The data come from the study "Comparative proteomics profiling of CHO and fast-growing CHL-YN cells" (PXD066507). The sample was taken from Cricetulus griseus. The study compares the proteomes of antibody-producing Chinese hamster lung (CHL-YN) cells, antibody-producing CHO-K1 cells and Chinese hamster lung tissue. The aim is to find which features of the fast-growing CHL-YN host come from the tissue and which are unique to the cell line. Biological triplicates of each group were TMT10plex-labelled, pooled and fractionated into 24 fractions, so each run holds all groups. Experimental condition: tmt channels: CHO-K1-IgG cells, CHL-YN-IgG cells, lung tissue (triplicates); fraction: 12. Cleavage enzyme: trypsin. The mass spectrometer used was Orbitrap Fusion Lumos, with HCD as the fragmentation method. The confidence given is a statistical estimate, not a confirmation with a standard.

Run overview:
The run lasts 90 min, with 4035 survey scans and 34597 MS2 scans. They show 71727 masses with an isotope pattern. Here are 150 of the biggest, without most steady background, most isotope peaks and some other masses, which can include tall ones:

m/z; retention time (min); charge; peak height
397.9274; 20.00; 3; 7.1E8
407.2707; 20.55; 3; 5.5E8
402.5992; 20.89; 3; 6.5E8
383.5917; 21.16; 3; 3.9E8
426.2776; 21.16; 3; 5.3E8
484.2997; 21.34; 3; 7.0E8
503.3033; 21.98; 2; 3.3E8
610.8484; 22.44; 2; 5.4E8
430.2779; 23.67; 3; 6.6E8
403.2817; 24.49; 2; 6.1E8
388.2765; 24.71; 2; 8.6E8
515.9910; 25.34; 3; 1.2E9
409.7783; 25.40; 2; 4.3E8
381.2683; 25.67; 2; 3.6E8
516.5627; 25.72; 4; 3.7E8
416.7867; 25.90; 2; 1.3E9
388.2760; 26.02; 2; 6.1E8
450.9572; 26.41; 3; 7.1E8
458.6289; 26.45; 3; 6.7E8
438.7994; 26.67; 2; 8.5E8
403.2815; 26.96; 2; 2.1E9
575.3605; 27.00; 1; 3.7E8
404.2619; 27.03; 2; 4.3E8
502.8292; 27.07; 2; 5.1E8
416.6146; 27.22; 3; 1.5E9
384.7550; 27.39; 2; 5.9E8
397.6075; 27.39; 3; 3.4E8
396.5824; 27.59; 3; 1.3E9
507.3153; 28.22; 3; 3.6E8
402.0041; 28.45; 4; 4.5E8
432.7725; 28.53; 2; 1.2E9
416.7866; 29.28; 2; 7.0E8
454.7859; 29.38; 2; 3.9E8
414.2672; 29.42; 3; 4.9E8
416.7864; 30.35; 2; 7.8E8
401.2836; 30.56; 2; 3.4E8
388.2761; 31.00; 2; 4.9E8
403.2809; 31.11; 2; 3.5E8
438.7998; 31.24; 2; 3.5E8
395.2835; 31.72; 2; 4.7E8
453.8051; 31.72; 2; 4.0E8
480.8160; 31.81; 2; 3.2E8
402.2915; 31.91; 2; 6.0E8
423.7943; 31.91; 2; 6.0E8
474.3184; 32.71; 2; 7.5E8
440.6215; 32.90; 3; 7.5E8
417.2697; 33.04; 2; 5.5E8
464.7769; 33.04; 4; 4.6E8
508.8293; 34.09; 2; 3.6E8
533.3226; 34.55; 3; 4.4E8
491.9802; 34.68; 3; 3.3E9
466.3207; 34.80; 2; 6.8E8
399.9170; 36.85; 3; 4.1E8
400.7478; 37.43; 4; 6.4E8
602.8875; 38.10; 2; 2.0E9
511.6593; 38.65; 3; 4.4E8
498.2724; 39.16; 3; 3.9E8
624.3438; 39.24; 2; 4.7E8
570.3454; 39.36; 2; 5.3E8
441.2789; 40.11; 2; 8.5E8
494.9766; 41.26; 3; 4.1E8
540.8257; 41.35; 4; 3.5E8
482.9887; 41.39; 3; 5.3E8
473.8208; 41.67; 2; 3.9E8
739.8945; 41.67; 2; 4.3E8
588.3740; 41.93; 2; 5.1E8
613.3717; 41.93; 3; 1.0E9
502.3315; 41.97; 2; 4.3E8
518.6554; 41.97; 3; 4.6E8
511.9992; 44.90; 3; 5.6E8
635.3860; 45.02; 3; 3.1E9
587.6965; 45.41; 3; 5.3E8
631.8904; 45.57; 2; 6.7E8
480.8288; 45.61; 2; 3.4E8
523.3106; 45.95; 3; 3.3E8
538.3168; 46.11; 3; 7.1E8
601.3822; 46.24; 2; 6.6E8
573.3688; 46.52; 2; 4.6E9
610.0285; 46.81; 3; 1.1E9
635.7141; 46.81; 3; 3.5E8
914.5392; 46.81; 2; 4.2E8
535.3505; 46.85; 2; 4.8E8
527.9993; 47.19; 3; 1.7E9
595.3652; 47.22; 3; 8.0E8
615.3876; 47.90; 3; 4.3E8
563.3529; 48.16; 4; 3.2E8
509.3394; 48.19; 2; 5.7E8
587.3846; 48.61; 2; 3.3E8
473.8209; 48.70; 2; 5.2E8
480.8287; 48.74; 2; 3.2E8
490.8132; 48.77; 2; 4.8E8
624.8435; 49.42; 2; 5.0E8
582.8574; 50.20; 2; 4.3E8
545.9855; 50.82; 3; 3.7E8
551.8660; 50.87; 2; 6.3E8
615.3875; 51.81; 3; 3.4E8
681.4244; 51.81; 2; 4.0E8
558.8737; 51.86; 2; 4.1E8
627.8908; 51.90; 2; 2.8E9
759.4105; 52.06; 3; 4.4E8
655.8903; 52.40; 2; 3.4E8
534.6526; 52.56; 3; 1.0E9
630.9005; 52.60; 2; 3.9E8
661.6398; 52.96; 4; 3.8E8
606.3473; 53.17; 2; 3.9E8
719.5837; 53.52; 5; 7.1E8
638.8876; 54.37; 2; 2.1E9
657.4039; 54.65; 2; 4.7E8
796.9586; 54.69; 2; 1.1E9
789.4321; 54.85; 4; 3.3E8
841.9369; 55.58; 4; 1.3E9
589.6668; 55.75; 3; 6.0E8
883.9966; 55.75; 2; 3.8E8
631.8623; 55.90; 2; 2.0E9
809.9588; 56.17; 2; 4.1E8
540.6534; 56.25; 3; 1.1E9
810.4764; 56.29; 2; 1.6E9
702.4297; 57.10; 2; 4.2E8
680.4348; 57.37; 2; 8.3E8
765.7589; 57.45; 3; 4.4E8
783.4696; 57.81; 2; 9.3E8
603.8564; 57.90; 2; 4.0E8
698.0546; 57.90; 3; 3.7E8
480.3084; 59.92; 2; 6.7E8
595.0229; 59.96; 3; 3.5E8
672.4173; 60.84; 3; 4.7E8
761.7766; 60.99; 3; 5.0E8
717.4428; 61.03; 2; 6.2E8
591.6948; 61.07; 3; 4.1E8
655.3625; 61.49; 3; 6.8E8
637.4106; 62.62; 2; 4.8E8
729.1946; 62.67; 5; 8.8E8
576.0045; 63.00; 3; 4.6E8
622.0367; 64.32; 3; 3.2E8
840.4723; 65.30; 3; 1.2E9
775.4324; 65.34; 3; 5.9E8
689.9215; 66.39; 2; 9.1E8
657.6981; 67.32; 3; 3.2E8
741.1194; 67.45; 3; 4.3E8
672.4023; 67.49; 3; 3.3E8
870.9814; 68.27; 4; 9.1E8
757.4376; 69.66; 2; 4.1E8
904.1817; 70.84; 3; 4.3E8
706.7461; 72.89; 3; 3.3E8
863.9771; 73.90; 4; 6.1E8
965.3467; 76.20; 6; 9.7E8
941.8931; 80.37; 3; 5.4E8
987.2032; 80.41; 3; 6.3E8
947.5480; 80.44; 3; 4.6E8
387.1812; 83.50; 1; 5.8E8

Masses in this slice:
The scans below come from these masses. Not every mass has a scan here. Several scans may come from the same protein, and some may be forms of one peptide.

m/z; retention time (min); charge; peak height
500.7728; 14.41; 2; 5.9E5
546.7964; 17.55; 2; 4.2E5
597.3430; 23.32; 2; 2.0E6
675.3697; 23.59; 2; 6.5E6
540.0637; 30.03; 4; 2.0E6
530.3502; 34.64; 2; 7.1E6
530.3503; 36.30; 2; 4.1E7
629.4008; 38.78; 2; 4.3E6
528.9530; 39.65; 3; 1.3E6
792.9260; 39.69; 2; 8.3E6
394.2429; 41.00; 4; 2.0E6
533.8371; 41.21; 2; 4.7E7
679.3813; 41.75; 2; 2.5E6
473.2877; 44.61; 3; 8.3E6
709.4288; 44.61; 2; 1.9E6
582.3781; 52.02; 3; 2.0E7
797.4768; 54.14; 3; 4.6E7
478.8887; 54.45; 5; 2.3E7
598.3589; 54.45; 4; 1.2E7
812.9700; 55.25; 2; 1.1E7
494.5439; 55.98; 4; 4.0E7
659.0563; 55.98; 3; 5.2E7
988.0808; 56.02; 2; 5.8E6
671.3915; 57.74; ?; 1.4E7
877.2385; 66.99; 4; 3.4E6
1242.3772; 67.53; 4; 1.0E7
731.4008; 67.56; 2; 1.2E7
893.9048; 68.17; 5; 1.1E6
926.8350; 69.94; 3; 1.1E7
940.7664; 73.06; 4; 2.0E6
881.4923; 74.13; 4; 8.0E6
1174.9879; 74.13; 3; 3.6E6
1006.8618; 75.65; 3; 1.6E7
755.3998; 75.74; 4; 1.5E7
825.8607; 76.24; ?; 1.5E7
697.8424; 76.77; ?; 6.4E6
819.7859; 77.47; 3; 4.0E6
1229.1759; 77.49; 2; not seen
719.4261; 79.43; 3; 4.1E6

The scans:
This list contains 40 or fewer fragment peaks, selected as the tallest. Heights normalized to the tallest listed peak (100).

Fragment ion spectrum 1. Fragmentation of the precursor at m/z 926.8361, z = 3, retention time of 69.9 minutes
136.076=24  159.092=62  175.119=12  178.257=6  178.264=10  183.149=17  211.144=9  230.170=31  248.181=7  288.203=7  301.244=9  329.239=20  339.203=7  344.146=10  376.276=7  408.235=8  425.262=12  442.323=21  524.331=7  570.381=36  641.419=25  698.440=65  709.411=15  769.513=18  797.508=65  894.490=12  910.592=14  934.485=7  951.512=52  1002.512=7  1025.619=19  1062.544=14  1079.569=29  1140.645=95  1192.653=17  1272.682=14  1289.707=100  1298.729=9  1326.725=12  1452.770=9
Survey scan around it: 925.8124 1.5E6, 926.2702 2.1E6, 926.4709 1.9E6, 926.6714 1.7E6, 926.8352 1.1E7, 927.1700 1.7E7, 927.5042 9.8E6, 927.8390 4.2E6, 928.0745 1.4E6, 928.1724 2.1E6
Annotated peaks: y1 175.119 | y2 288.203 | y3 425.262 | y4 524.331 | y6 709.411 | y8 894.490 | y9 951.512 | y10 1079.569 | y11 1192.653 | y12 1289.707 | y13 1452.770 | b1 329.239 | b2 442.323 | b3 570.381 | b4 641.419 | b5 698.440 | b6 797.508 | b7 910.592 | b8 1025.619 | b9 1140.645 | b10 1326.725 | y3-17 408.235 | y9-17 934.485 | y10-17 1062.544 | y12-17 1272.682 | a1 301.244 | a6 769.513 | a10 1298.729 | int PL-28 183.149 | int PL 211.144 | int PLQ 339.203 | int LDD 344.146 | immonium Y 136.076 | immonium W 159.092 | whole tag 230.170
Possible identities:
* [TMT6plex]-VLQAGVLDDWYPLQGGQGQVHLR | 99%
Protein: Extended synaptotagmin-1 (Esyt1, A0A8C2MCB3)

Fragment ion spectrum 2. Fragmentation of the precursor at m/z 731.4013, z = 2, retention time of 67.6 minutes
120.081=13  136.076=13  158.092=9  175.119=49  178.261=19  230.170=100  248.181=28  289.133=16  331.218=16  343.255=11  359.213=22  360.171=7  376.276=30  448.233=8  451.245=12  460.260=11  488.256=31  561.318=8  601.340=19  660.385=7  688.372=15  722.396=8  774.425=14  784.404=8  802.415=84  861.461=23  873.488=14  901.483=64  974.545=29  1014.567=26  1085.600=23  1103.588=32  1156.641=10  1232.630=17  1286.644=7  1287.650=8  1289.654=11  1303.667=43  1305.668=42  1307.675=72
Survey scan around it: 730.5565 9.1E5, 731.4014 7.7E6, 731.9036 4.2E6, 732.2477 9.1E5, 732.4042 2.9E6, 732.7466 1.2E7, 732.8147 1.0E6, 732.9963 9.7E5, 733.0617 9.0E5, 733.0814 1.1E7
Annotated peaks: y1 175.119 | y4 448.233 | y5 561.318 | y6 660.385 | y7 774.425 | y8 861.461 | y9 974.545 | y10 1103.588 | b1 359.213 | b2 488.256 | b3 601.340 | b4 688.372 | b5 802.415 | b6 901.483 | b7 1014.567 | b8 1085.600 | b9 1156.641 | y1-17 158.092 | y2-17 289.133 | y3-17 360.171 | b5-18 784.404 | a1 331.218 | a2 460.260 | a6 873.488 | prec-18^2 722.396 | whole tag 230.170
Possible identities:
* [TMT6plex]-EELSNVLAAMR | 99%
Protein: 60S ribosomal protein L36 (LOC103160498, A0A3L7HL02)

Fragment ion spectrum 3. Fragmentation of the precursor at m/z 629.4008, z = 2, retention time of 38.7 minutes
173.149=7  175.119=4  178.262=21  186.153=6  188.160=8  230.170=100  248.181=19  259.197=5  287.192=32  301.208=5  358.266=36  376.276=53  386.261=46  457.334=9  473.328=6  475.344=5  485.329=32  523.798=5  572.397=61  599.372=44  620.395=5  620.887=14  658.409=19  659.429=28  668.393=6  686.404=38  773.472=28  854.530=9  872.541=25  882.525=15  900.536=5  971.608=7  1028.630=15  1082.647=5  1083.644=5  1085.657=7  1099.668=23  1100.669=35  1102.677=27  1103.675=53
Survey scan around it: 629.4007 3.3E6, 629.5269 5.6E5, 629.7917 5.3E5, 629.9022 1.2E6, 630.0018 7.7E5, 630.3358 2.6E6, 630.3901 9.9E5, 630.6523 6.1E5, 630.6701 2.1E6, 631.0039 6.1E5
Annotated peaks: y1 376.276 | y2 475.344 | y3 572.397 | y4 659.429 | y5 773.472 | y6 872.541 | y7 971.608 | b1 287.192 | b2 386.261 | b3 485.329 | b4 599.372 | b5 686.404 | b7 882.525 | y6-18 854.530 | b5-18 668.393 | a1 259.197 | a2 358.266 | a3 457.334 | a5 658.409 | prec-18^2 620.395 | prec-17^2 620.887 | whole tag 230.170
Possible identities:
* [TMT6plex]-GVVNSPVK[TMT6plex] | 99%
Protein: Protein transport protein Sec24C (Sec24c, G3GWP1)

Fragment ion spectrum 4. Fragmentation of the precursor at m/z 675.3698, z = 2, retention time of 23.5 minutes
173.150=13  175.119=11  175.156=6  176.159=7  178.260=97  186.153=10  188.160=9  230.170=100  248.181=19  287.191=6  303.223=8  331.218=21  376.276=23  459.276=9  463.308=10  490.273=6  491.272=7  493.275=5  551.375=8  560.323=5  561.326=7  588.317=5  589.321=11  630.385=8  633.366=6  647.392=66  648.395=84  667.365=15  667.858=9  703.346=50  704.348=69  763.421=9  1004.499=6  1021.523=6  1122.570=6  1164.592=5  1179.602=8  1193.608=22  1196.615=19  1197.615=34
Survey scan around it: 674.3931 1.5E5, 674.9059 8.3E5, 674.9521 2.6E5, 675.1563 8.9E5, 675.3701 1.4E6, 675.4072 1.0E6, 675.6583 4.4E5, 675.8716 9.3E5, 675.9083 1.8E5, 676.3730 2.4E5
Annotated peaks: y1 376.276 | y2 463.308 | y4 647.392 | b1 331.218 | b2 459.276 | b3 588.317 | b4 703.346 | a1 303.223 | a3 560.323 | whole tag 230.170
Possible identities:
* [TMT6plex]-TQEDPSSK[TMT6plex] | 99%
Protein: GDP-fucose transporter (Slc35c1, Q4H1E8)

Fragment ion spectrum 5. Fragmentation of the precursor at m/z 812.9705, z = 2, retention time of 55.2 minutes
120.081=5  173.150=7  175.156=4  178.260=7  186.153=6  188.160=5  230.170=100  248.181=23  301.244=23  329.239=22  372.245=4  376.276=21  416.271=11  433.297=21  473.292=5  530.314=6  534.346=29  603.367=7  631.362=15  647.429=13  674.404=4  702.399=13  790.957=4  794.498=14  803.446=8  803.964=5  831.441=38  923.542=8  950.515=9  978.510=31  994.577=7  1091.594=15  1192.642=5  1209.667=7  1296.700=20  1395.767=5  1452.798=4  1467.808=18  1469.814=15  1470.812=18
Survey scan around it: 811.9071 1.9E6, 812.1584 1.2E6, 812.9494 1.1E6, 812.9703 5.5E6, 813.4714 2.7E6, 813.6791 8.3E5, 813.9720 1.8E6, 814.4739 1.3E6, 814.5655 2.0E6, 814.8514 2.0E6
Annotated peaks: y1 376.276 | y2 433.297 | y3 534.346 | y4 647.429 | y5 794.498 | y6 923.542 | y7 994.577 | y10 1209.667 | y11 1296.700 | b1 329.239 | b2 416.271 | b3 473.292 | b4 530.314 | b5 631.362 | b6 702.399 | b7 831.441 | b8 978.510 | b9 1091.594 | b10 1192.642 | a1 301.244 | a5 603.367 | a6 674.404 | a7 803.446 | a8 950.515 | prec-18^2 803.964 | immonium F 120.081 | whole tag 230.170
Possible identities:
* [TMT6plex]-VSGGTAEFITGK[TMT6plex] | 99%
Protein: von Willebrand factor A domain-containing protein 5A (LOC100763569, A0A9J7FSJ4)

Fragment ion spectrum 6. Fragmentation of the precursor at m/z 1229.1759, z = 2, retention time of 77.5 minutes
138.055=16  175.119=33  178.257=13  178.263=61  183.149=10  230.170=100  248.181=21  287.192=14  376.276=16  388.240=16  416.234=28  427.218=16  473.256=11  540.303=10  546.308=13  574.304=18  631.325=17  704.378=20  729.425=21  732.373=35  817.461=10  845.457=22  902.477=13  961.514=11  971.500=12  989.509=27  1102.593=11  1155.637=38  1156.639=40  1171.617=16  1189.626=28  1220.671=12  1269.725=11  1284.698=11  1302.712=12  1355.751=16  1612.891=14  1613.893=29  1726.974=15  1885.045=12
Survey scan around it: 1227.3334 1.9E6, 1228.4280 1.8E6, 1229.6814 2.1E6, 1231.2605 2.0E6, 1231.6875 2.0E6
Annotated peaks: y1 175.119 | y6 729.425 | y10 1155.637 | y12 1355.751 | y15 1612.891 | b1 287.192 | b2 416.234 | b3 473.256 | b4 574.304 | b5 631.325 | b6 732.373 | b7 845.457 | b8 902.477 | b9 989.509 | b10 1102.593 | b11 1189.626 | b12 1302.712 | b9-18 971.500 | b11-18 1171.617 | b12-18 1284.698 | a2 388.240 | a4 546.308 | a6 704.378 | a7 817.461 | a9 961.514 | prec-17^2 1220.671 | int PLSE 427.218 | int PLSEL 540.303 | whole tag 230.170 | y10 M+1 1156.639
Possible identities:
* [TMT6plex]-GEGTGTLGSISLPLSELLQAER | 99%
Protein: Extended synaptotagmin-1 (Esyt1, A0A8C2MCB3)

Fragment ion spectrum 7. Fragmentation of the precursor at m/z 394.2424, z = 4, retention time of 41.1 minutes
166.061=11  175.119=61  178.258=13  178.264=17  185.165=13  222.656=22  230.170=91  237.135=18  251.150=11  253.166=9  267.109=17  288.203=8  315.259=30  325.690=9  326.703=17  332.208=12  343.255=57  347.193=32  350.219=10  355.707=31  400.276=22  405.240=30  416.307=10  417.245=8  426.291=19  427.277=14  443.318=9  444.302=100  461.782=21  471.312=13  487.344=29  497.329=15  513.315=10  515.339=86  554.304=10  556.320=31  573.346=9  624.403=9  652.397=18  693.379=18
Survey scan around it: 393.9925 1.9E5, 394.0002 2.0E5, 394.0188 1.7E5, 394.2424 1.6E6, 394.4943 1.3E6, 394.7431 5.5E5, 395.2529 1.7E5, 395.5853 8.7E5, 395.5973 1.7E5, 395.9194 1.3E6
Annotated peaks: y1 175.119 | y3^2 222.656 | y4 573.346 | y5^2 355.707 | y6^2 405.240 | y7^2 461.782 | b1 343.255 | b2 444.302 | b3 515.339 | b4 652.397 | b4^2 326.703 | y3-17 427.277 | y4-17 556.320 | y5-17 693.379 | y5-17^2 347.193 | b2-18 426.291 | b3-18 497.329 | a1 315.259 | a2 416.307 | a3 487.344 | a4 624.403 | int VH 237.135 | int HL 251.150 | int HE 267.109 | int HLV 350.219 | whole tag 230.170
Possible identities:
* [TMT6plex]-ITAHLVHELRR | 99%
Protein: Unconventional myosin-Vb (I79_013090, G3HQI8)

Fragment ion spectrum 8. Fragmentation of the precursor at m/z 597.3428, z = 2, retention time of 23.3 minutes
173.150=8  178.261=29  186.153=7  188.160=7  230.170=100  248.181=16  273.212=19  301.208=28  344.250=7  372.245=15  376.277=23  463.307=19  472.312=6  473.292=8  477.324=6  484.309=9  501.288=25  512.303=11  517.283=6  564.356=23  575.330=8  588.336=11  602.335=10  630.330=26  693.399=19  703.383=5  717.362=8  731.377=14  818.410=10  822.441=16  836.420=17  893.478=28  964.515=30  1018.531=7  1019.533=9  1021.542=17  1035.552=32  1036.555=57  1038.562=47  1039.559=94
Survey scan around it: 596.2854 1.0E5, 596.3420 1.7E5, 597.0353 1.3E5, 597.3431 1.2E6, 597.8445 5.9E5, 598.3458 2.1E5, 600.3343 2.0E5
Annotated peaks: y1 376.277 | y2 463.307 | y3 564.356 | y4 693.399 | y5 822.441 | y6 893.478 | b1 301.208 | b2 372.245 | b3 501.288 | b4 630.330 | b5 731.377 | b6 818.410 | a1 273.212 | a2 344.250 | a3 473.292 | a4 602.335 | a5 703.383 | prec-18^2 588.336 | whole tag 230.170
Possible identities:
* [TMT6plex]-AAEETSK[TMT6plex] | 99%
Protein: Centromere-associated protein E (H671_1g1131, A0A061IRF6)

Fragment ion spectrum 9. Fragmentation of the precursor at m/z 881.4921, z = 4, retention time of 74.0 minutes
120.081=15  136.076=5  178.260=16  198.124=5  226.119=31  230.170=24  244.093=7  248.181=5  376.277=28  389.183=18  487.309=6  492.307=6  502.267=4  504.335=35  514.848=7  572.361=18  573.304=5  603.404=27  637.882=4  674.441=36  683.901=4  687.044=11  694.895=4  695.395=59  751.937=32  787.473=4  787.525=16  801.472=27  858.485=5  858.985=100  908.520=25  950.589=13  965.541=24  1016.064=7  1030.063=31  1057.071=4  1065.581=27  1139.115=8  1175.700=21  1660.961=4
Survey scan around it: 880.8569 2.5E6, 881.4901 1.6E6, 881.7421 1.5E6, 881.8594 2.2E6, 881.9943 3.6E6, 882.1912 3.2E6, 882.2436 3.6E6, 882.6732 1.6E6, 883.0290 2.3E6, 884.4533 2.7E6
Annotated peaks: y1 376.277 | y2 504.335 | y3 603.404 | y4 674.441 | y5 787.525 | y6 950.589 | y8 1175.700 | b6^2 514.848 | b7^2 572.361 | b8^2 637.882 | b9^2 695.395 | b10^2 751.937 | b11^2 801.472 | b12^2 858.985 | b13^2 908.520 | b14^2 965.541 | b15^2 1030.063 | b16^2 1065.581 | b17^2 1139.115 | y2-17 487.309 | b16-17^2 1057.071 | int PQ-28 198.124 | int PQ 226.119 | int NE 244.093 | int PQY 389.183 | int PQYL 502.267 | int PQYLA 573.304 | immonium F 120.081 | immonium Y 136.076 | whole tag 230.170
Possible identities:
* [TMT6plex]-AGLSLK[TMT6plex]DMDLVDVNEAFAPQYLAVQK[TMT6plex] | 99%
Protein: Unconventional myosin-Vb (I79_013090, G3HQI8)

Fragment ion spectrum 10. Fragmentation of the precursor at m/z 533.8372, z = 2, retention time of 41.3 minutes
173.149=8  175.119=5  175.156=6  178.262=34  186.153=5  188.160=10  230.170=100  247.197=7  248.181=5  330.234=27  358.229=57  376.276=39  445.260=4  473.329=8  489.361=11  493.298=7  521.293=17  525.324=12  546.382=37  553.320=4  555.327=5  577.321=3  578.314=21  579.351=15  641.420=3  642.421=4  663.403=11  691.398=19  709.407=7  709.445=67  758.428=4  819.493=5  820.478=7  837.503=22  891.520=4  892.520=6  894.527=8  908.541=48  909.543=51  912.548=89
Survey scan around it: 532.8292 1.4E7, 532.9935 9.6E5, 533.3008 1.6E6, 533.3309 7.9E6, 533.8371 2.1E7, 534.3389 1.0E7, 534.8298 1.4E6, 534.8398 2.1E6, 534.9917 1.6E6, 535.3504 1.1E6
Annotated peaks: nothing assigned
Possible identities: no reliable match

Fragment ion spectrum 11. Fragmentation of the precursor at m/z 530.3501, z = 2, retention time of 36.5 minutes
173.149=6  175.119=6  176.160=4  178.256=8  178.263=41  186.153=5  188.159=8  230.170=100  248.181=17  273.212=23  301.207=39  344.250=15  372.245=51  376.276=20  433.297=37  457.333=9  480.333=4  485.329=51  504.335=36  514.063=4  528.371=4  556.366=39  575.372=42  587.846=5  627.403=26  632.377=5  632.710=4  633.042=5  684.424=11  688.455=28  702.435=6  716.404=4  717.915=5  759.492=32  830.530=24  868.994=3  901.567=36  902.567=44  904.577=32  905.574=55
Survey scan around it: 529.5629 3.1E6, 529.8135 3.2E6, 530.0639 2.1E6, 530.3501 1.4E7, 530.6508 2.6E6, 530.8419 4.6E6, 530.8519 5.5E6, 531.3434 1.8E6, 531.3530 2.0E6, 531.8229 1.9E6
Annotated peaks: y1 376.276 | y2 433.297 | y3 504.335 | y4 575.372 | y5 688.455 | y6 759.492 | b1 301.207 | b2 372.245 | b3 485.329 | b4 556.366 | b5 627.403 | b6 684.424 | a1 273.212 | a2 344.250 | a3 457.333 | a4 528.371 | whole tag 230.170
Possible identities:
* [TMT6plex]-AALAAGK[TMT6plex] | 99%
Protein: Unconventional myosin-Vb (I79_013090, G3HQI8)

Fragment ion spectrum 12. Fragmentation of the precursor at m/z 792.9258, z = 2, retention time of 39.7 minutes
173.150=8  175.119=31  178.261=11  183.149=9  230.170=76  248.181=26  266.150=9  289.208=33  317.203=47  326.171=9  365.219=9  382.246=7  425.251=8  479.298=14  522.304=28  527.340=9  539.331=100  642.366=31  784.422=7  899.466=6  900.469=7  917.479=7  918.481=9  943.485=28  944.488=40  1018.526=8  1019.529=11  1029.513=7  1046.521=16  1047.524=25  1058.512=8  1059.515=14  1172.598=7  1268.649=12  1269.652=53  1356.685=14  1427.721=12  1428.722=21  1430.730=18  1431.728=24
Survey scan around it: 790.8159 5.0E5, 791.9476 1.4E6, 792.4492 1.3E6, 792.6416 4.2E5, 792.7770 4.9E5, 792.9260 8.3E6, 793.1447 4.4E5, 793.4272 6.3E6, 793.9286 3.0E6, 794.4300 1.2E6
Annotated peaks: y1 175.119 | y5 539.331 | y9 943.485 | y10 1058.512 | y12 1268.649 | b1 317.203 | b3 527.340 | b4 642.366 | b7 917.479 | b8 1046.521 | y4-17 425.251 | y5-17 522.304 | b7-18 899.466 | a1 289.208 | a8 1018.526 | int PPA 266.150 | int PID 326.171 | int PPAV 365.219 | whole tag 230.170 | b7-18 M+1 900.469 | b7 M+1 918.481
Possible identities:
* [TMT6plex]-SPIDSTSEPPAVR | 99%
Protein: Protein transport protein Sec24C (Sec24c, G3GWP1)

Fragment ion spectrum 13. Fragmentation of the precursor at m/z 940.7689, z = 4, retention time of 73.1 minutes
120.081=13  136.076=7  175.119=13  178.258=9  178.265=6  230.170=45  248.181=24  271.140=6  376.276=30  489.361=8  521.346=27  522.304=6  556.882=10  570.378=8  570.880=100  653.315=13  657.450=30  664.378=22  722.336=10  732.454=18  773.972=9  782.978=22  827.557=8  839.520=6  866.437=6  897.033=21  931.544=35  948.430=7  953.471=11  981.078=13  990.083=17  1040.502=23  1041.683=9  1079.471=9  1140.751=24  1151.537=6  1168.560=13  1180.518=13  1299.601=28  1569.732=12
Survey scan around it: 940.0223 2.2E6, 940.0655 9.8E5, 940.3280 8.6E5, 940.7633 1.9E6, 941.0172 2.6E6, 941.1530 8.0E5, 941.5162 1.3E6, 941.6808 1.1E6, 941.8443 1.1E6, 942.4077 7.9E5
Annotated peaks: y1 175.119 | y4 522.304 | y6 664.378 | y8 866.437 | y9 953.471 | y10 1040.502 | y11 1168.560 | y12 1299.601 | y15 1569.732 | b7 1041.683 | b7^2 521.346 | b8 1140.751 | b8^2 570.880 | b11^2 732.454 | b12^2 782.978 | b13^2 839.520 | b14^2 897.033 | b16^2 990.083 | y11-17 1151.537 | b12-18^2 773.972 | b15-18^2 931.544 | b16-18^2 981.078 | int VGN 271.140 | int PPETID 653.315 | immonium Y 136.076 | whole tag 230.170
Possible identities:
* [TMT6plex]-AALAAGK[TMT6plex]VPPETIDSVIVGNVMQSSSDAAYLAR | 99%
Protein: Unconventional myosin-Vb (I79_013090, G3HQI8)

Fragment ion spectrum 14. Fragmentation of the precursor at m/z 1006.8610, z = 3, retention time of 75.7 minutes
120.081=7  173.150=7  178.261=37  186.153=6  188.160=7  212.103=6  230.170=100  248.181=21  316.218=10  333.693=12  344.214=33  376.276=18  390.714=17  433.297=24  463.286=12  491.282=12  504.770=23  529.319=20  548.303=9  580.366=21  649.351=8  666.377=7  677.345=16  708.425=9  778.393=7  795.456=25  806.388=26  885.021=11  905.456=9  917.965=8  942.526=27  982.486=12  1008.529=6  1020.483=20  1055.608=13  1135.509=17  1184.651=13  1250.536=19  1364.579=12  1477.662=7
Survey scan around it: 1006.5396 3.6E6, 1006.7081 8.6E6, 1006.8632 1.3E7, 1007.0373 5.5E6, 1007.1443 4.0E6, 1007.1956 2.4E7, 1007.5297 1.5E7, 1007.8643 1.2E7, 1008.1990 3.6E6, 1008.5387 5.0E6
Annotated peaks: y1 376.276 | y2 433.297 | y3 580.366 | y4 708.425 | y5 795.456 | y6 942.526 | y7 1055.608 | y8 1184.651 | y11^2 885.021 | b1 344.214 | b2 491.282 | b3 548.303 | b4 677.345 | b5 806.388 | b6 905.456 | b7 1020.483 | b8 1135.509 | b9 1250.536 | b10 1364.579 | b11 1477.662 | b12^2 917.965 | b13^2 982.486 | a1 316.218 | a2 463.286 | a4 649.351 | a5 778.393 | immonium F 120.081 | whole tag 230.170
Possible identities:
* [TMT6plex]-NFGEEVDDDNLK[TMT6plex]ELFSQFGK[TMT6plex] | 99%
Protein: Polyadenylate-binding protein (Pabpc4, A0A8C2MFB6)

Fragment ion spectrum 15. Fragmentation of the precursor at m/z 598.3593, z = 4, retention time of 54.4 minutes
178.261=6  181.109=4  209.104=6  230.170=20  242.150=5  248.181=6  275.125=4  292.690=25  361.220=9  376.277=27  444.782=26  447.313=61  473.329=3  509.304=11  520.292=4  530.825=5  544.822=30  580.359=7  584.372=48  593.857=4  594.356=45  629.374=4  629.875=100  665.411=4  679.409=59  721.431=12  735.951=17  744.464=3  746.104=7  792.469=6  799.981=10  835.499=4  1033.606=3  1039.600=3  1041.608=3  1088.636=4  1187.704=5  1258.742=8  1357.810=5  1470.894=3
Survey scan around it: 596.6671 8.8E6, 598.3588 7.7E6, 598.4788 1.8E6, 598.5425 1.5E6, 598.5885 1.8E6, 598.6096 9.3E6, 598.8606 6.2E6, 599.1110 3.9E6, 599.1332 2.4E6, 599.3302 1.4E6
Annotated peaks: y1 376.277 | y2 447.313 | y3 584.372 | y3^2 292.690 | y4 721.431 | y4^2 361.220 | y5 792.469 | y7 1033.606 | b4^2 444.782 | b5^2 509.304 | b6 1088.636 | b6^2 544.822 | b7 1187.704 | b7^2 594.356 | b8 1258.742 | b8^2 629.875 | b9 1357.810 | b9^2 679.409 | b10 1470.894 | b10^2 735.951 | b11^2 799.981 | b12^2 835.499 | prec-18^4 593.857 | int AH-28 181.109 | int AH 209.104 | int LQ 242.150 | int HH 275.125 | whole tag 230.170
Possible identities:
* [TMT6plex]-SK[TMT6plex]VDEAVAVLQAHHAK[TMT6plex] | 99%
Protein: Polyadenylate-binding protein (Pabpc4, A0A8C2MFB6)

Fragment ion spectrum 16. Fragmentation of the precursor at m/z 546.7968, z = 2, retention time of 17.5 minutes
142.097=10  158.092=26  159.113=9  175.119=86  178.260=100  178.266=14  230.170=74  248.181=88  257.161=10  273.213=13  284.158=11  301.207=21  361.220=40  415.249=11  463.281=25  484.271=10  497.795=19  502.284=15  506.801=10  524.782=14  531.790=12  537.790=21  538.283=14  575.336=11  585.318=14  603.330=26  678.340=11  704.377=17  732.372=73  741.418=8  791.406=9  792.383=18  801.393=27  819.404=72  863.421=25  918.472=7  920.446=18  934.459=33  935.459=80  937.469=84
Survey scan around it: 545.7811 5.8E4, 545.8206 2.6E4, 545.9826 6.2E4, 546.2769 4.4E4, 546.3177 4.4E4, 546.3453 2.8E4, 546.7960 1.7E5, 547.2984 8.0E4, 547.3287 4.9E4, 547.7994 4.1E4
Annotated peaks: y1 175.119 | y3 361.220 | y6 678.340 | y7 792.383 | b1 301.207 | b2 415.249 | b3 502.284 | b4 603.330 | b5 732.372 | b6 819.404 | b7 918.472 | y1-17 158.092 | y2-17 257.161 | b3-18 484.271 | b4-18 585.318 | b6-18 801.393 | a1 273.213 | a4 575.336 | a5 704.377 | a6 791.406 | prec-18^2 537.790 | prec-17^2 538.283 | whole tag 230.170
Possible identities:
* [TMT6plex]-ANSTESVR | 99%
Protein: Neogenin (Neo1, A0A8C2MYE1)

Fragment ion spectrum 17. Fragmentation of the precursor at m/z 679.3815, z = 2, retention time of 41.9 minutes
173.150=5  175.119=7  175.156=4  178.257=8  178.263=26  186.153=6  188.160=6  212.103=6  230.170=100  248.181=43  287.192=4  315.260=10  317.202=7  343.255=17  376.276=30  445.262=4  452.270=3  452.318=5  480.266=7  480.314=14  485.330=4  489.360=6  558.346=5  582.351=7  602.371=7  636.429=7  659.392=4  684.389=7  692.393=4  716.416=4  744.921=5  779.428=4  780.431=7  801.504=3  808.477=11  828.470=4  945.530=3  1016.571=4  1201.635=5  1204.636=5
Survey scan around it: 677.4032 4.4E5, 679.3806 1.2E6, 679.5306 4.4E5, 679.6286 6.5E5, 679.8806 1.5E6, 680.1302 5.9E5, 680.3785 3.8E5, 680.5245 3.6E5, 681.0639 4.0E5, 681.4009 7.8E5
Annotated peaks: y1 376.276 | y5 779.428 | b1 317.202 | b2 480.266 | a2 452.270 | whole tag 230.170
Possible identities:
* [TMT6plex]-SYVGTNMK[TMT6plex] | 90%
Protein: Golgi-specific brefeldin A-resistance guanine nucleotide exchange factor 1 (GBF1, Q9R1D7)
Further peaks fit a co-eluting peptide: [TMT6plex]-LHPDK[TMT6plex]NPNNPNAHGDFLK[TMT6plex]/4 at m/z 679.63, with b2 480.314 | y2 489.360 | y3 636.429 | b4 692.393 | y5 808.477 | y6 945.530 | y7 1016.571

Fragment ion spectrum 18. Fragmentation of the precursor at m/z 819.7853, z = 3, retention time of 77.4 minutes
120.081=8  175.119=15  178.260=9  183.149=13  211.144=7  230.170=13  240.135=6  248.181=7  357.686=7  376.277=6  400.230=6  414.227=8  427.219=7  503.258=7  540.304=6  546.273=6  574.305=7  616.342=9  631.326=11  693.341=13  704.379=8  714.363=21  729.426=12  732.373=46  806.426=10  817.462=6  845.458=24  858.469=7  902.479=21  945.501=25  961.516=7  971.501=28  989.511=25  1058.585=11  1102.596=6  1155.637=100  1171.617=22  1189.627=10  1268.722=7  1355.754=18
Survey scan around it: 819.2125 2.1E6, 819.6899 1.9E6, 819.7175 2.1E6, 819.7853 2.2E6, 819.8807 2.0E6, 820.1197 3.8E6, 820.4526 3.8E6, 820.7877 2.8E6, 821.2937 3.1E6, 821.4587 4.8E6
Same neutral mass as scan 6, in a different charge state and at about the same time. Shared peaks include scan 6's b8, b9, b10, b11, y1, y6, y10 and y12.
Annotated peaks: y1 175.119 | y4 503.258 | y5 616.342 | y6 729.426 | y7 858.469 | y8 945.501 | y9 1058.585 | y10 1155.637 | y11 1268.722 | y12 1355.754 | b4 574.305 | b5 631.326 | b6 732.373 | b7 845.458 | b8 902.479 | b9 989.511 | b10 1102.596 | b11 1189.627 | b6-18 714.363 | b9-18 971.501 | b11-18 1171.617 | a6 704.379 | a7 817.462 | a9 961.516 | int LP-28 183.149 | int LP 211.144 | int PLSE 427.219 | int PLSEL 540.304 | whole tag 230.170
Possible identities:
* [TMT6plex]-GEGTGTLGSISLPLSELLQAER | 99%
Protein: Extended synaptotagmin-1 (Esyt1, A0A8C2MCB3)

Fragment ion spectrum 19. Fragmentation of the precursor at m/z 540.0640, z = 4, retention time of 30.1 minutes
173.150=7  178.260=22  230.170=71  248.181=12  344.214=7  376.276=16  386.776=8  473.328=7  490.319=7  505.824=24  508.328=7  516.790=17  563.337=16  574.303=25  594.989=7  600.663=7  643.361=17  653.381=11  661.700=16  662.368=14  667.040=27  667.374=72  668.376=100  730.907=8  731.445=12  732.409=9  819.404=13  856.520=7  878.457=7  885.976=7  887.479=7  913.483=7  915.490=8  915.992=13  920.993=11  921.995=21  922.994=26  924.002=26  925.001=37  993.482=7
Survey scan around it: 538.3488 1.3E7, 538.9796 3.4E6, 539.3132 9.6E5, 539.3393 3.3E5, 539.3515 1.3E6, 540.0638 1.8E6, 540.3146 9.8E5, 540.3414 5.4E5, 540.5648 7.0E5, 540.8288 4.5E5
Annotated peaks: y1 376.276 | y2 490.319 | y3 653.381 | y4^2 505.824 | y5^2 563.337 | b1 344.214 | b5^2 516.790 | b6^2 574.303 | whole tag 230.170
Possible identities:
* [TMT6plex]-NSEK[TMT6plex]DDK[TMT6plex]YNK[TMT6plex] | 99%
Protein: peptidylprolyl isomerase (Ppig, G3GU87)

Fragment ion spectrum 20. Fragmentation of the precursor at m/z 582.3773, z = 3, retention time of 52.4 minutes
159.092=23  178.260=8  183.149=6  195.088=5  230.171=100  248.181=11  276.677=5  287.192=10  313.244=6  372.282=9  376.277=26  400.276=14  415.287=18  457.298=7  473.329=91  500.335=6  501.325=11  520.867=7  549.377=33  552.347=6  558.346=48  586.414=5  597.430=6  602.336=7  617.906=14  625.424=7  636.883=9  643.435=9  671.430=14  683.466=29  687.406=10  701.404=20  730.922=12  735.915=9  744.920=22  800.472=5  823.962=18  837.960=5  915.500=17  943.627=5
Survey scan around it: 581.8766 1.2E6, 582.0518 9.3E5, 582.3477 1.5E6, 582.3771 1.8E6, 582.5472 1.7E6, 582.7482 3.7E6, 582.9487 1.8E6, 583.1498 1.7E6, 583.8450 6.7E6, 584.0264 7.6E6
Annotated peaks: y1 376.277 | b2 400.276 | b5^2 500.335 | a2 372.282 | a3 501.325 | whole tag 230.171
Possible identities:
* [TMT6plex]-VAELK[TMT6plex]QELK[TMT6plex] | 35%
* [TMT6plex]-K[TMT6plex]IVAELQEK[TMT6plex] | 25%
Different peptides fit this precursor.
Further peaks fit a co-eluting peptide: [TMT6plex]-GITGIEDK[TMT6plex]ESWHGK[TMT6plex]PLPK[TMT6plex]/5 at m/z 582.55, with y2 473.329 | b4 558.346 | y3 586.414 | b5 671.430 | y4 683.466 | b6 800.472 | b7 915.500

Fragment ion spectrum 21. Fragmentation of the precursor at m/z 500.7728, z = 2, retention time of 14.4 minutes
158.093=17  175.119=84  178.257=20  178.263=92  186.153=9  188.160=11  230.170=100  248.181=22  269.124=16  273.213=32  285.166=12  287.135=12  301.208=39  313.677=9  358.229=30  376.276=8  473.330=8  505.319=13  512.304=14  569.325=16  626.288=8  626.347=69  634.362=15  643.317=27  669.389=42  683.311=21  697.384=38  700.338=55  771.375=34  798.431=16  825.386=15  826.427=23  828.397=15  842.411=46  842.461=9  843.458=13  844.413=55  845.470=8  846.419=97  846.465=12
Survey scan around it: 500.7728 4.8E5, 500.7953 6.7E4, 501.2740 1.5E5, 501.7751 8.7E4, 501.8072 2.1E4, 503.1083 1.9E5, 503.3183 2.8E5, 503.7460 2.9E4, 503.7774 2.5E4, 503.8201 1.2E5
Annotated peaks: y1 175.119 | y7 643.317 | y8 700.338 | b1 301.208 | b2 358.229 | b4 512.304 | b5 569.325 | b6 626.347 | b7 697.384 | b8 826.427 | y1-17 158.093 | y2-17 287.135 | y7-17 626.288 | y8-17 683.311 | a1 273.213 | a7 669.389 | a8 798.431 | int GPGG 269.124 | whole tag 230.170
Possible identities:
* [TMT6plex]-AGPGGGAER | 99%
Protein: Steroid hormone receptor ERR1 (I79_019748, G3I885)

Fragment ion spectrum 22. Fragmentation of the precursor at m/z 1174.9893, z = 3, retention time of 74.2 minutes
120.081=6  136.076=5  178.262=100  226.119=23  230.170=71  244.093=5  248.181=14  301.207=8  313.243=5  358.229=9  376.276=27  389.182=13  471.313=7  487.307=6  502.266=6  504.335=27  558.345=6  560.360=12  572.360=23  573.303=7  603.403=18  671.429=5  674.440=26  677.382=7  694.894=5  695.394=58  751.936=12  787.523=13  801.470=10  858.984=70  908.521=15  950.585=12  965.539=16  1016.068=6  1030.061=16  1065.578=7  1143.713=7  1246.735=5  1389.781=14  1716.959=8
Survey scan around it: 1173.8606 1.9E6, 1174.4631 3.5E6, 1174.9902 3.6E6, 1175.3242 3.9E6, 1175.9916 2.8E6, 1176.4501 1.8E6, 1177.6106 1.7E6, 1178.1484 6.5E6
Same neutral mass as scan 9, in a different charge state and at about the same time. The peaks in common include that scan's b15^2, b16^2, y1, y2, y3, y4, y5 and y6.
Annotated peaks: y1 376.276 | y2 504.335 | y3 603.403 | y4 674.440 | y5 787.523 | y6 950.585 | y9 1246.735 | b1 301.207 | b2 358.229 | b3 471.313 | b4 558.345 | b5 671.429 | b7 1143.713 | b7^2 572.360 | b9 1389.781 | b9^2 695.394 | b10^2 751.936 | b11^2 801.470 | b12 1716.959 | b12^2 858.984 | b13^2 908.521 | b14^2 965.539 | b15^2 1030.061 | b16^2 1065.578 | y2-17 487.307 | int PQ 226.119 | int NE 244.093 | int PQY 389.182 | int PQYL 502.266 | int PQYLA 573.303 | immonium F 120.081 | immonium Y 136.076 | whole tag 230.170
Possible identities:
* [TMT6plex]-AGLSLK[TMT6plex]DMDLVDVNEAFAPQYLAVQK[TMT6plex] | 99%
Protein: Unconventional myosin-Vb (I79_013090, G3HQI8)

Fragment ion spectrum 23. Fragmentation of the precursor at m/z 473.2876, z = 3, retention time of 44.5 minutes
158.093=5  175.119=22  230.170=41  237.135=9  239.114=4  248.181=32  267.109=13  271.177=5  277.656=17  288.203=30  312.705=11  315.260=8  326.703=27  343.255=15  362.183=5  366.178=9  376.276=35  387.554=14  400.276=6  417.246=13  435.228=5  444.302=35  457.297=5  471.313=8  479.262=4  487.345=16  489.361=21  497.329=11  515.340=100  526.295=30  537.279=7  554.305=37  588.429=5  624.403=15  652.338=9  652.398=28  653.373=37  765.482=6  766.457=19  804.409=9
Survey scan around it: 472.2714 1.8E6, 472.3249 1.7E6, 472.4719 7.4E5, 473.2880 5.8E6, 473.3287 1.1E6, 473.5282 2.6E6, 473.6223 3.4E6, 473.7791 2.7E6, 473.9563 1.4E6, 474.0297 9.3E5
Compared with scan 7, the neutral mass is about 156.10 Da lighter. Recurring here: that scan's b1, b2, b3, b4, b4^2 and y1. Moved by the same mass, divided by the ion's charge: scan 7's y4 to 417.246 (y3 here), y5^2 to 277.656 (y4^2 here).
Annotated peaks: y1 175.119 | y2 288.203 | y3 417.246 | y4 554.305 | y4^2 277.656 | y5 653.373 | y6 766.457 | b1 343.255 | b2 444.302 | b3 515.340 | b4 652.398 | b4^2 326.703 | b5 765.482 | y1-17 158.093 | y2-17 271.177 | y4-17 537.279 | b3-18 497.329 | a1 315.260 | a3 487.345 | a4 624.403 | int VH 237.135 | int HE-28 239.114 | int HE 267.109 | int VHE 366.178 | int LVHE 479.262 | whole tag 230.170
Possible identities:
* [TMT6plex]-ITAHLVHELR | 99%
Protein: Unconventional myosin-Vb (I79_013090, G3HQI8)

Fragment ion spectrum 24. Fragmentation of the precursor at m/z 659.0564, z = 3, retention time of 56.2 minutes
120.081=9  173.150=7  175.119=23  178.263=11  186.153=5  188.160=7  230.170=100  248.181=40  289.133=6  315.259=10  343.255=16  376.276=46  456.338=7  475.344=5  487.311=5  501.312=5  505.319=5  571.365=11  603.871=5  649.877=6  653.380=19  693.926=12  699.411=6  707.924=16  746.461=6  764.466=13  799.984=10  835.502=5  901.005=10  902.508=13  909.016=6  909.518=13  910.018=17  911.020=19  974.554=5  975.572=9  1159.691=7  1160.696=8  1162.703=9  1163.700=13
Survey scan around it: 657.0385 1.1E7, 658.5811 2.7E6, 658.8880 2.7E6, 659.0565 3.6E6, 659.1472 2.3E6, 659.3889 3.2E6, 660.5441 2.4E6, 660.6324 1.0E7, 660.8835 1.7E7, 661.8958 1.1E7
Annotated peaks: y1 175.119 | b4^2 501.312 | b8^2 707.924 | b9^2 764.466 | b10^2 799.984 | b11^2 835.502 | y2-17 289.133 | b7-17^2 649.877 | b8-17^2 699.411 | prec-17^3 653.380 | whole tag 230.170
Possible identities:
* [TMT6plex]-K[TMT6plex]REELSNVLAAMR | 99%
Protein: 60S ribosomal protein L36 (LOC103160498, A0A3L7HL02)

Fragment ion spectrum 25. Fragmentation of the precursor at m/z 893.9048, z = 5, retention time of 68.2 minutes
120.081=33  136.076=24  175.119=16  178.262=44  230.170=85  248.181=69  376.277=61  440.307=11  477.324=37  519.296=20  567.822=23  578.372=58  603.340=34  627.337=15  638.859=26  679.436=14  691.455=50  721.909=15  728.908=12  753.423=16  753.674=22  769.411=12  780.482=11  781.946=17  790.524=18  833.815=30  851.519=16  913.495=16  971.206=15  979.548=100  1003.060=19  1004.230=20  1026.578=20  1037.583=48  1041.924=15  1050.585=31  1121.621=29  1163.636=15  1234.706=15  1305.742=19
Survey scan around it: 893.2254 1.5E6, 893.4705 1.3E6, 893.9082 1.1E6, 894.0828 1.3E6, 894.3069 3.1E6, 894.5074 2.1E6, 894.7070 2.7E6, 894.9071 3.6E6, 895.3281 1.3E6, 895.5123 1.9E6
Annotated peaks: nothing assigned
Possible identities: no confident match

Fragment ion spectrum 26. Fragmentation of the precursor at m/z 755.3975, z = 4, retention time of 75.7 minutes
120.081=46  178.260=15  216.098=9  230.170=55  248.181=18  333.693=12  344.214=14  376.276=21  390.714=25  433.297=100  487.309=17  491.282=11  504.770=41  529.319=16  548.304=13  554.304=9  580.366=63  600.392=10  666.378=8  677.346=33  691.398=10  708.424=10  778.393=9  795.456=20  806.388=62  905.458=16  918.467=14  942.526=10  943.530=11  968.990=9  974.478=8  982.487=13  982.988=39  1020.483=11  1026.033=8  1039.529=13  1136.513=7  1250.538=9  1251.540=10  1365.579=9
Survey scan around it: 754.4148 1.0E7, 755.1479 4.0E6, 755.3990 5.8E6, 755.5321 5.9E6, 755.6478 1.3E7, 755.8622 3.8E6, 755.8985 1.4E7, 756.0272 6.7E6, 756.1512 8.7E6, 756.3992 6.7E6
The same neutral mass as scan 14, at another charge and at about the same time. Shared peaks include scan 14's b9, b13^2, y1, y2, y3, y4, y5 and y6.
Annotated peaks: y1 376.276 | y2 433.297 | y3 580.366 | y4 708.424 | y5 795.456 | y6 942.526 | b1 344.214 | b2 491.282 | b3 548.304 | b4 677.346 | b5 806.388 | b6 905.458 | b7 1020.483 | b9 1250.538 | b13^2 982.487 | y4-17 691.398 | a5 778.393 | int SQ 216.098 | int K[TMT6plex]E 487.309 | int LK[TMT6plex]E 600.392 | immonium F 120.081 | whole tag 230.170 | y6 M+1 943.530 | b9 M+1 1251.540
Possible identities:
* [TMT6plex]-NFGEEVDDDNLK[TMT6plex]ELFSQFGK[TMT6plex] | 99%
Protein: Polyadenylate-binding protein (Pabpc4, A0A8C2MFB6)

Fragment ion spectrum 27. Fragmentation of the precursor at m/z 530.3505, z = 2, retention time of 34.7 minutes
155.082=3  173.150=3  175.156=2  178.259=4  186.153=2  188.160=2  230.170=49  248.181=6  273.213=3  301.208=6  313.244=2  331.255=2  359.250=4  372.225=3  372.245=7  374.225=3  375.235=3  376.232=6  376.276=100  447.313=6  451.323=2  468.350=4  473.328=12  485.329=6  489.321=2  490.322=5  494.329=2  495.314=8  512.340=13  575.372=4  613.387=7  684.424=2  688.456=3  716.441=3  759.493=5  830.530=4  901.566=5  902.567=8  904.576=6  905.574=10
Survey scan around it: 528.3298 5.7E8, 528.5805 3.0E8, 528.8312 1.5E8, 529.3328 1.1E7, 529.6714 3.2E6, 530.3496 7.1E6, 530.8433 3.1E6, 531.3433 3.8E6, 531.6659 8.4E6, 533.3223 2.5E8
Annotated peaks: y1 376.276 | y2 447.313 | y4 575.372 | y5 688.456 | y6 759.493 | b1 301.208 | b2 372.245 | b3 485.329 | b5 613.387 | b6 684.424 | y1-17 359.250 | a1 273.213 | whole tag 230.170
Possible identities:
* [TMT6plex]-AALAGAK[TMT6plex] | 50%
* [TMT6plex]-AALAAGK[TMT6plex] | 20%
These differ by one swap of neighbours.

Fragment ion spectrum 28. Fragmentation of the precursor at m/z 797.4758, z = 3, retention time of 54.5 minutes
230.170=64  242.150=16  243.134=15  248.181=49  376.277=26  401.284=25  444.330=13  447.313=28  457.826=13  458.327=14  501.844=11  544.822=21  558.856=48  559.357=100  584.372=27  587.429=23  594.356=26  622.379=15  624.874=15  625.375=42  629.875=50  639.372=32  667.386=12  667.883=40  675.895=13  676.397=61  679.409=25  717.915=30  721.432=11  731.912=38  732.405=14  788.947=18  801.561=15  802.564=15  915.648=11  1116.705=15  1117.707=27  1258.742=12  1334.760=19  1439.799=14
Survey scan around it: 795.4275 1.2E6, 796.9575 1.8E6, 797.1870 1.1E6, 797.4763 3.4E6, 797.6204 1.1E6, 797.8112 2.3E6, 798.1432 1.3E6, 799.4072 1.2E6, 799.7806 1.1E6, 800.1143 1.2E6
Same neutral mass as scan 15, in a different charge state and at about the same time. Recurring here: scan 15's b7^2, b8, b8^2, b9^2, y1, y2, y3 and y4.
Annotated peaks: y1 376.277 | y2 447.313 | y3 584.372 | y4 721.432 | b6^2 544.822 | b7^2 594.356 | b8 1258.742 | b8^2 629.875 | b9^2 679.409 | int AVA 242.150 | whole tag 230.170
Possible identities:
* [TMT6plex]-SK[TMT6plex]VDEAVAVLQAHHAK[TMT6plex] | 99%
Protein: Polyadenylate-binding protein (Pabpc4, A0A8C2MFB6)

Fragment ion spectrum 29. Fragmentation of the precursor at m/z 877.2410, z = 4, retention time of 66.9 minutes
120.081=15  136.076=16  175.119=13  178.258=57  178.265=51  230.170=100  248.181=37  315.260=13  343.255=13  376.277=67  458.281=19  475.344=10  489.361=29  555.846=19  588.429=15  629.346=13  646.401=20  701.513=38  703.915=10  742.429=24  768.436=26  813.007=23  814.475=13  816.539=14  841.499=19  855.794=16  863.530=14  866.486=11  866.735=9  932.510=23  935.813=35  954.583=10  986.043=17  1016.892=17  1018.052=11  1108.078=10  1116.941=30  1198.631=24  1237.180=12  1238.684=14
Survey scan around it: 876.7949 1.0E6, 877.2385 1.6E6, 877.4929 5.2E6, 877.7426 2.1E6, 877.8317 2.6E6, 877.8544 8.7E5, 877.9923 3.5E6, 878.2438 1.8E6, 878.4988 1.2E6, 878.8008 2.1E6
Annotated peaks: y1 376.277 | y2 489.361 | y3 588.429 | y4 701.513 | y5 816.539 | y9^2 646.401 | y10^2 703.915 | y11^2 768.436 | y16^2 1018.052 | y19^2 1198.631 | y25^3 1016.892 | b1 343.255 | b2 458.281 | b4 629.346 | b5 742.429 | b6 841.499 | b7 954.583 | b8^2 555.846 | b16^2 986.043 | b18^2 1108.078 | b23^3 935.813 | a1 315.260 | immonium Y 136.076 | whole tag 230.170
Possible identities:
* [TMT6plex]-IDGNLVIRPYTPVTSDEDRGYVDLVIK[TMT6plex] | 99%
Protein: NADH-cytochrome b5 reductase (LOC100752211, G3H3L4)

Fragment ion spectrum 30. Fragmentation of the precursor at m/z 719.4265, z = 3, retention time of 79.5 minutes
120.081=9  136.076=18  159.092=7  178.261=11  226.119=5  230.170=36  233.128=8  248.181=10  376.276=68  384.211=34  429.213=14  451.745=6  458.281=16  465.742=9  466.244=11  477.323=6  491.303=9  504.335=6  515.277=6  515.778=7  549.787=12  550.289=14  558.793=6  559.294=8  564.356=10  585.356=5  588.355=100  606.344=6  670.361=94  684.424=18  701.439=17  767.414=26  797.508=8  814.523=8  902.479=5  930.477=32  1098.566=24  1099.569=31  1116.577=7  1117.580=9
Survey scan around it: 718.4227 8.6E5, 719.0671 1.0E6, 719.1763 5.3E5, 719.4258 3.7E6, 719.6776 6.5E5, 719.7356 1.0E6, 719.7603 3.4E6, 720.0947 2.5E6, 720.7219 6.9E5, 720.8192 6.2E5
Annotated peaks: y1 376.276 | y2 491.303 | y3 588.355 | y4 701.439 | y5 814.523 | b2 458.281 | b4 670.361 | b5 767.414 | b6 930.477 | b8 1116.577 | b8-18 1098.566 | a6 902.479 | immonium Y 136.076 | whole tag 230.170 | b8-18 M+1 1099.569 | b8 M+1 1117.580
Possible identities:
* [TMT6plex]-DLPDPYVSLLLLPDK[TMT6plex] | 99%
Protein: Extended synaptotagmin-1 (Esyt1, A0A8C2MCB3)

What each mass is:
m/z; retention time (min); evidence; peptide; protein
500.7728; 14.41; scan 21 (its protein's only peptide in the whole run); [TMT6plex]-AGPGGGAER; Steroid hormone receptor ERR1 (G3I885) (rests on one peptide)
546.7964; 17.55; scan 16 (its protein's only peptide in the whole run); [TMT6plex]-ANSTESVR; Neo1 (rests on one peptide)
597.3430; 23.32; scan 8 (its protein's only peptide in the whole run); [TMT6plex]-AAEETSK[TMT6plex]; Centromere-associated protein E (A0A061IRF6) (rests on one peptide)
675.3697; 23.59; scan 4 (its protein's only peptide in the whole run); [TMT6plex]-TQEDPSSK[TMT6plex]; Slc35c1 (rests on one peptide)
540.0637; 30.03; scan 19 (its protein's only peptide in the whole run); [TMT6plex]-NSEK[TMT6plex]DDK[TMT6plex]YNK[TMT6plex]; Ppig (rests on one peptide)
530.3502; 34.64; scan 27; [TMT6plex]-AALAGAK[TMT6plex] (uncertain); -
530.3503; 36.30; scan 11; [TMT6plex]-AALAAGK[TMT6plex]; Unconventional myosin-Vb (G3HQI8)
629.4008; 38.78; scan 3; [TMT6plex]-GVVNSPVK[TMT6plex]; Sec24c
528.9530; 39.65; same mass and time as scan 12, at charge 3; [TMT6plex]-SPIDSTSEPPAVR; Sec24c
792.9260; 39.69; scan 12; [TMT6plex]-SPIDSTSEPPAVR; Sec24c
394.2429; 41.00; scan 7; [TMT6plex]-ITAHLVHELRR; Unconventional myosin-Vb (G3HQI8)
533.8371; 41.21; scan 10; unlabelled; -
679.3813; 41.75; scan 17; [TMT6plex]-SYVGTNMK[TMT6plex]; GBF1
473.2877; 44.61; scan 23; [TMT6plex]-ITAHLVHELR; Unconventional myosin-Vb (G3HQI8)
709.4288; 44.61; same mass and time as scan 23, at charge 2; [TMT6plex]-ITAHLVHELR; Unconventional myosin-Vb (G3HQI8)
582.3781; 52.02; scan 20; [TMT6plex]-VAELK[TMT6plex]QELK[TMT6plex] (only a guess); -
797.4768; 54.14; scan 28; [TMT6plex]-SK[TMT6plex]VDEAVAVLQAHHAK[TMT6plex]; Pabpc4
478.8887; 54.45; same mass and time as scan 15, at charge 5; [TMT6plex]-SK[TMT6plex]VDEAVAVLQAHHAK[TMT6plex]; Pabpc4
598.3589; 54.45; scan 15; [TMT6plex]-SK[TMT6plex]VDEAVAVLQAHHAK[TMT6plex]; Pabpc4
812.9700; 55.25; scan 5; [TMT6plex]-VSGGTAEFITGK[TMT6plex]; von Willebrand factor A domain-containing protein 5A (A0A9J7FSJ4)
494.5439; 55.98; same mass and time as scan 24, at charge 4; [TMT6plex]-K[TMT6plex]REELSNVLAAMR; 60S ribosomal protein L36 (A0A3L7HL02)
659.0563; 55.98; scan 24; [TMT6plex]-K[TMT6plex]REELSNVLAAMR; 60S ribosomal protein L36 (A0A3L7HL02)
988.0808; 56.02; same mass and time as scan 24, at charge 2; [TMT6plex]-K[TMT6plex]REELSNVLAAMR; 60S ribosomal protein L36 (A0A3L7HL02)
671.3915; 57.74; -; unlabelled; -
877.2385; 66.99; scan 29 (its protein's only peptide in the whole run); [TMT6plex]-IDGNLVIRPYTPVTSDEDRGYVDLVIK[TMT6plex]; NADH-cytochrome b5 reductase (G3H3L4) (rests on one peptide)
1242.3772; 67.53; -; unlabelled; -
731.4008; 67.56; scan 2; [TMT6plex]-EELSNVLAAMR; 60S ribosomal protein L36 (A0A3L7HL02)
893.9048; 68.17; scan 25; unlabelled; -
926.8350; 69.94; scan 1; [TMT6plex]-VLQAGVLDDWYPLQGGQGQVHLR; Esyt1
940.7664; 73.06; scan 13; [TMT6plex]-AALAAGK[TMT6plex]VPPETIDSVIVGNVMQSSSDAAYLAR; Unconventional myosin-Vb (G3HQI8)
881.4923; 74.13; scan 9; [TMT6plex]-AGLSLK[TMT6plex]DMDLVDVNEAFAPQYLAVQK[TMT6plex]; Unconventional myosin-Vb (G3HQI8)
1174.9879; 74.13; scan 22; [TMT6plex]-AGLSLK[TMT6plex]DMDLVDVNEAFAPQYLAVQK[TMT6plex]; Unconventional myosin-Vb (G3HQI8)
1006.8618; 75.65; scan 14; [TMT6plex]-NFGEEVDDDNLK[TMT6plex]ELFSQFGK[TMT6plex]; Pabpc4
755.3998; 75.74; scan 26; [TMT6plex]-NFGEEVDDDNLK[TMT6plex]ELFSQFGK[TMT6plex]; Pabpc4
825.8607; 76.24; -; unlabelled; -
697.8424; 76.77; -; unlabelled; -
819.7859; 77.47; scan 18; [TMT6plex]-GEGTGTLGSISLPLSELLQAER; Esyt1
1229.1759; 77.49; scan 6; [TMT6plex]-GEGTGTLGSISLPLSELLQAER; Esyt1
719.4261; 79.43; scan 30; [TMT6plex]-DLPDPYVSLLLLPDK[TMT6plex]; Esyt1

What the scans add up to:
- Scans 1, 6, 18 and 30: 3 peptides of Extended synaptotagmin-1 (Esyt1, A0A8C2MCB3). These scans cover residues 414-436, 855-876 and 992-1006 of its 1092 residues.
- Scans 2 and 24: 2 peptides of 60S ribosomal protein L36 (LOC103160498, A0A3L7HL02). These scans cover residues 86-98 of its 105 residues.
- Scans 3 and 12: 2 peptides of Protein transport protein Sec24C (Sec24c, G3GWP1). These scans cover residues 859-866 and 958-970 of its 1095 residues.
- Scans 7, 9, 11, 13, 22 and 23: 5 peptides of Unconventional myosin-Vb (I79_013090, G3HQI8). These scans cover residues 1651-1683, 1919-1944 and 1973-1983 of its 2009 residues.
- Scans 14, 15, 26 and 28: 2 peptides of Polyadenylate-binding protein (Pabpc4, A0A8C2MFB6). These scans cover residues 197-216 and 629-644 of its 663 residues.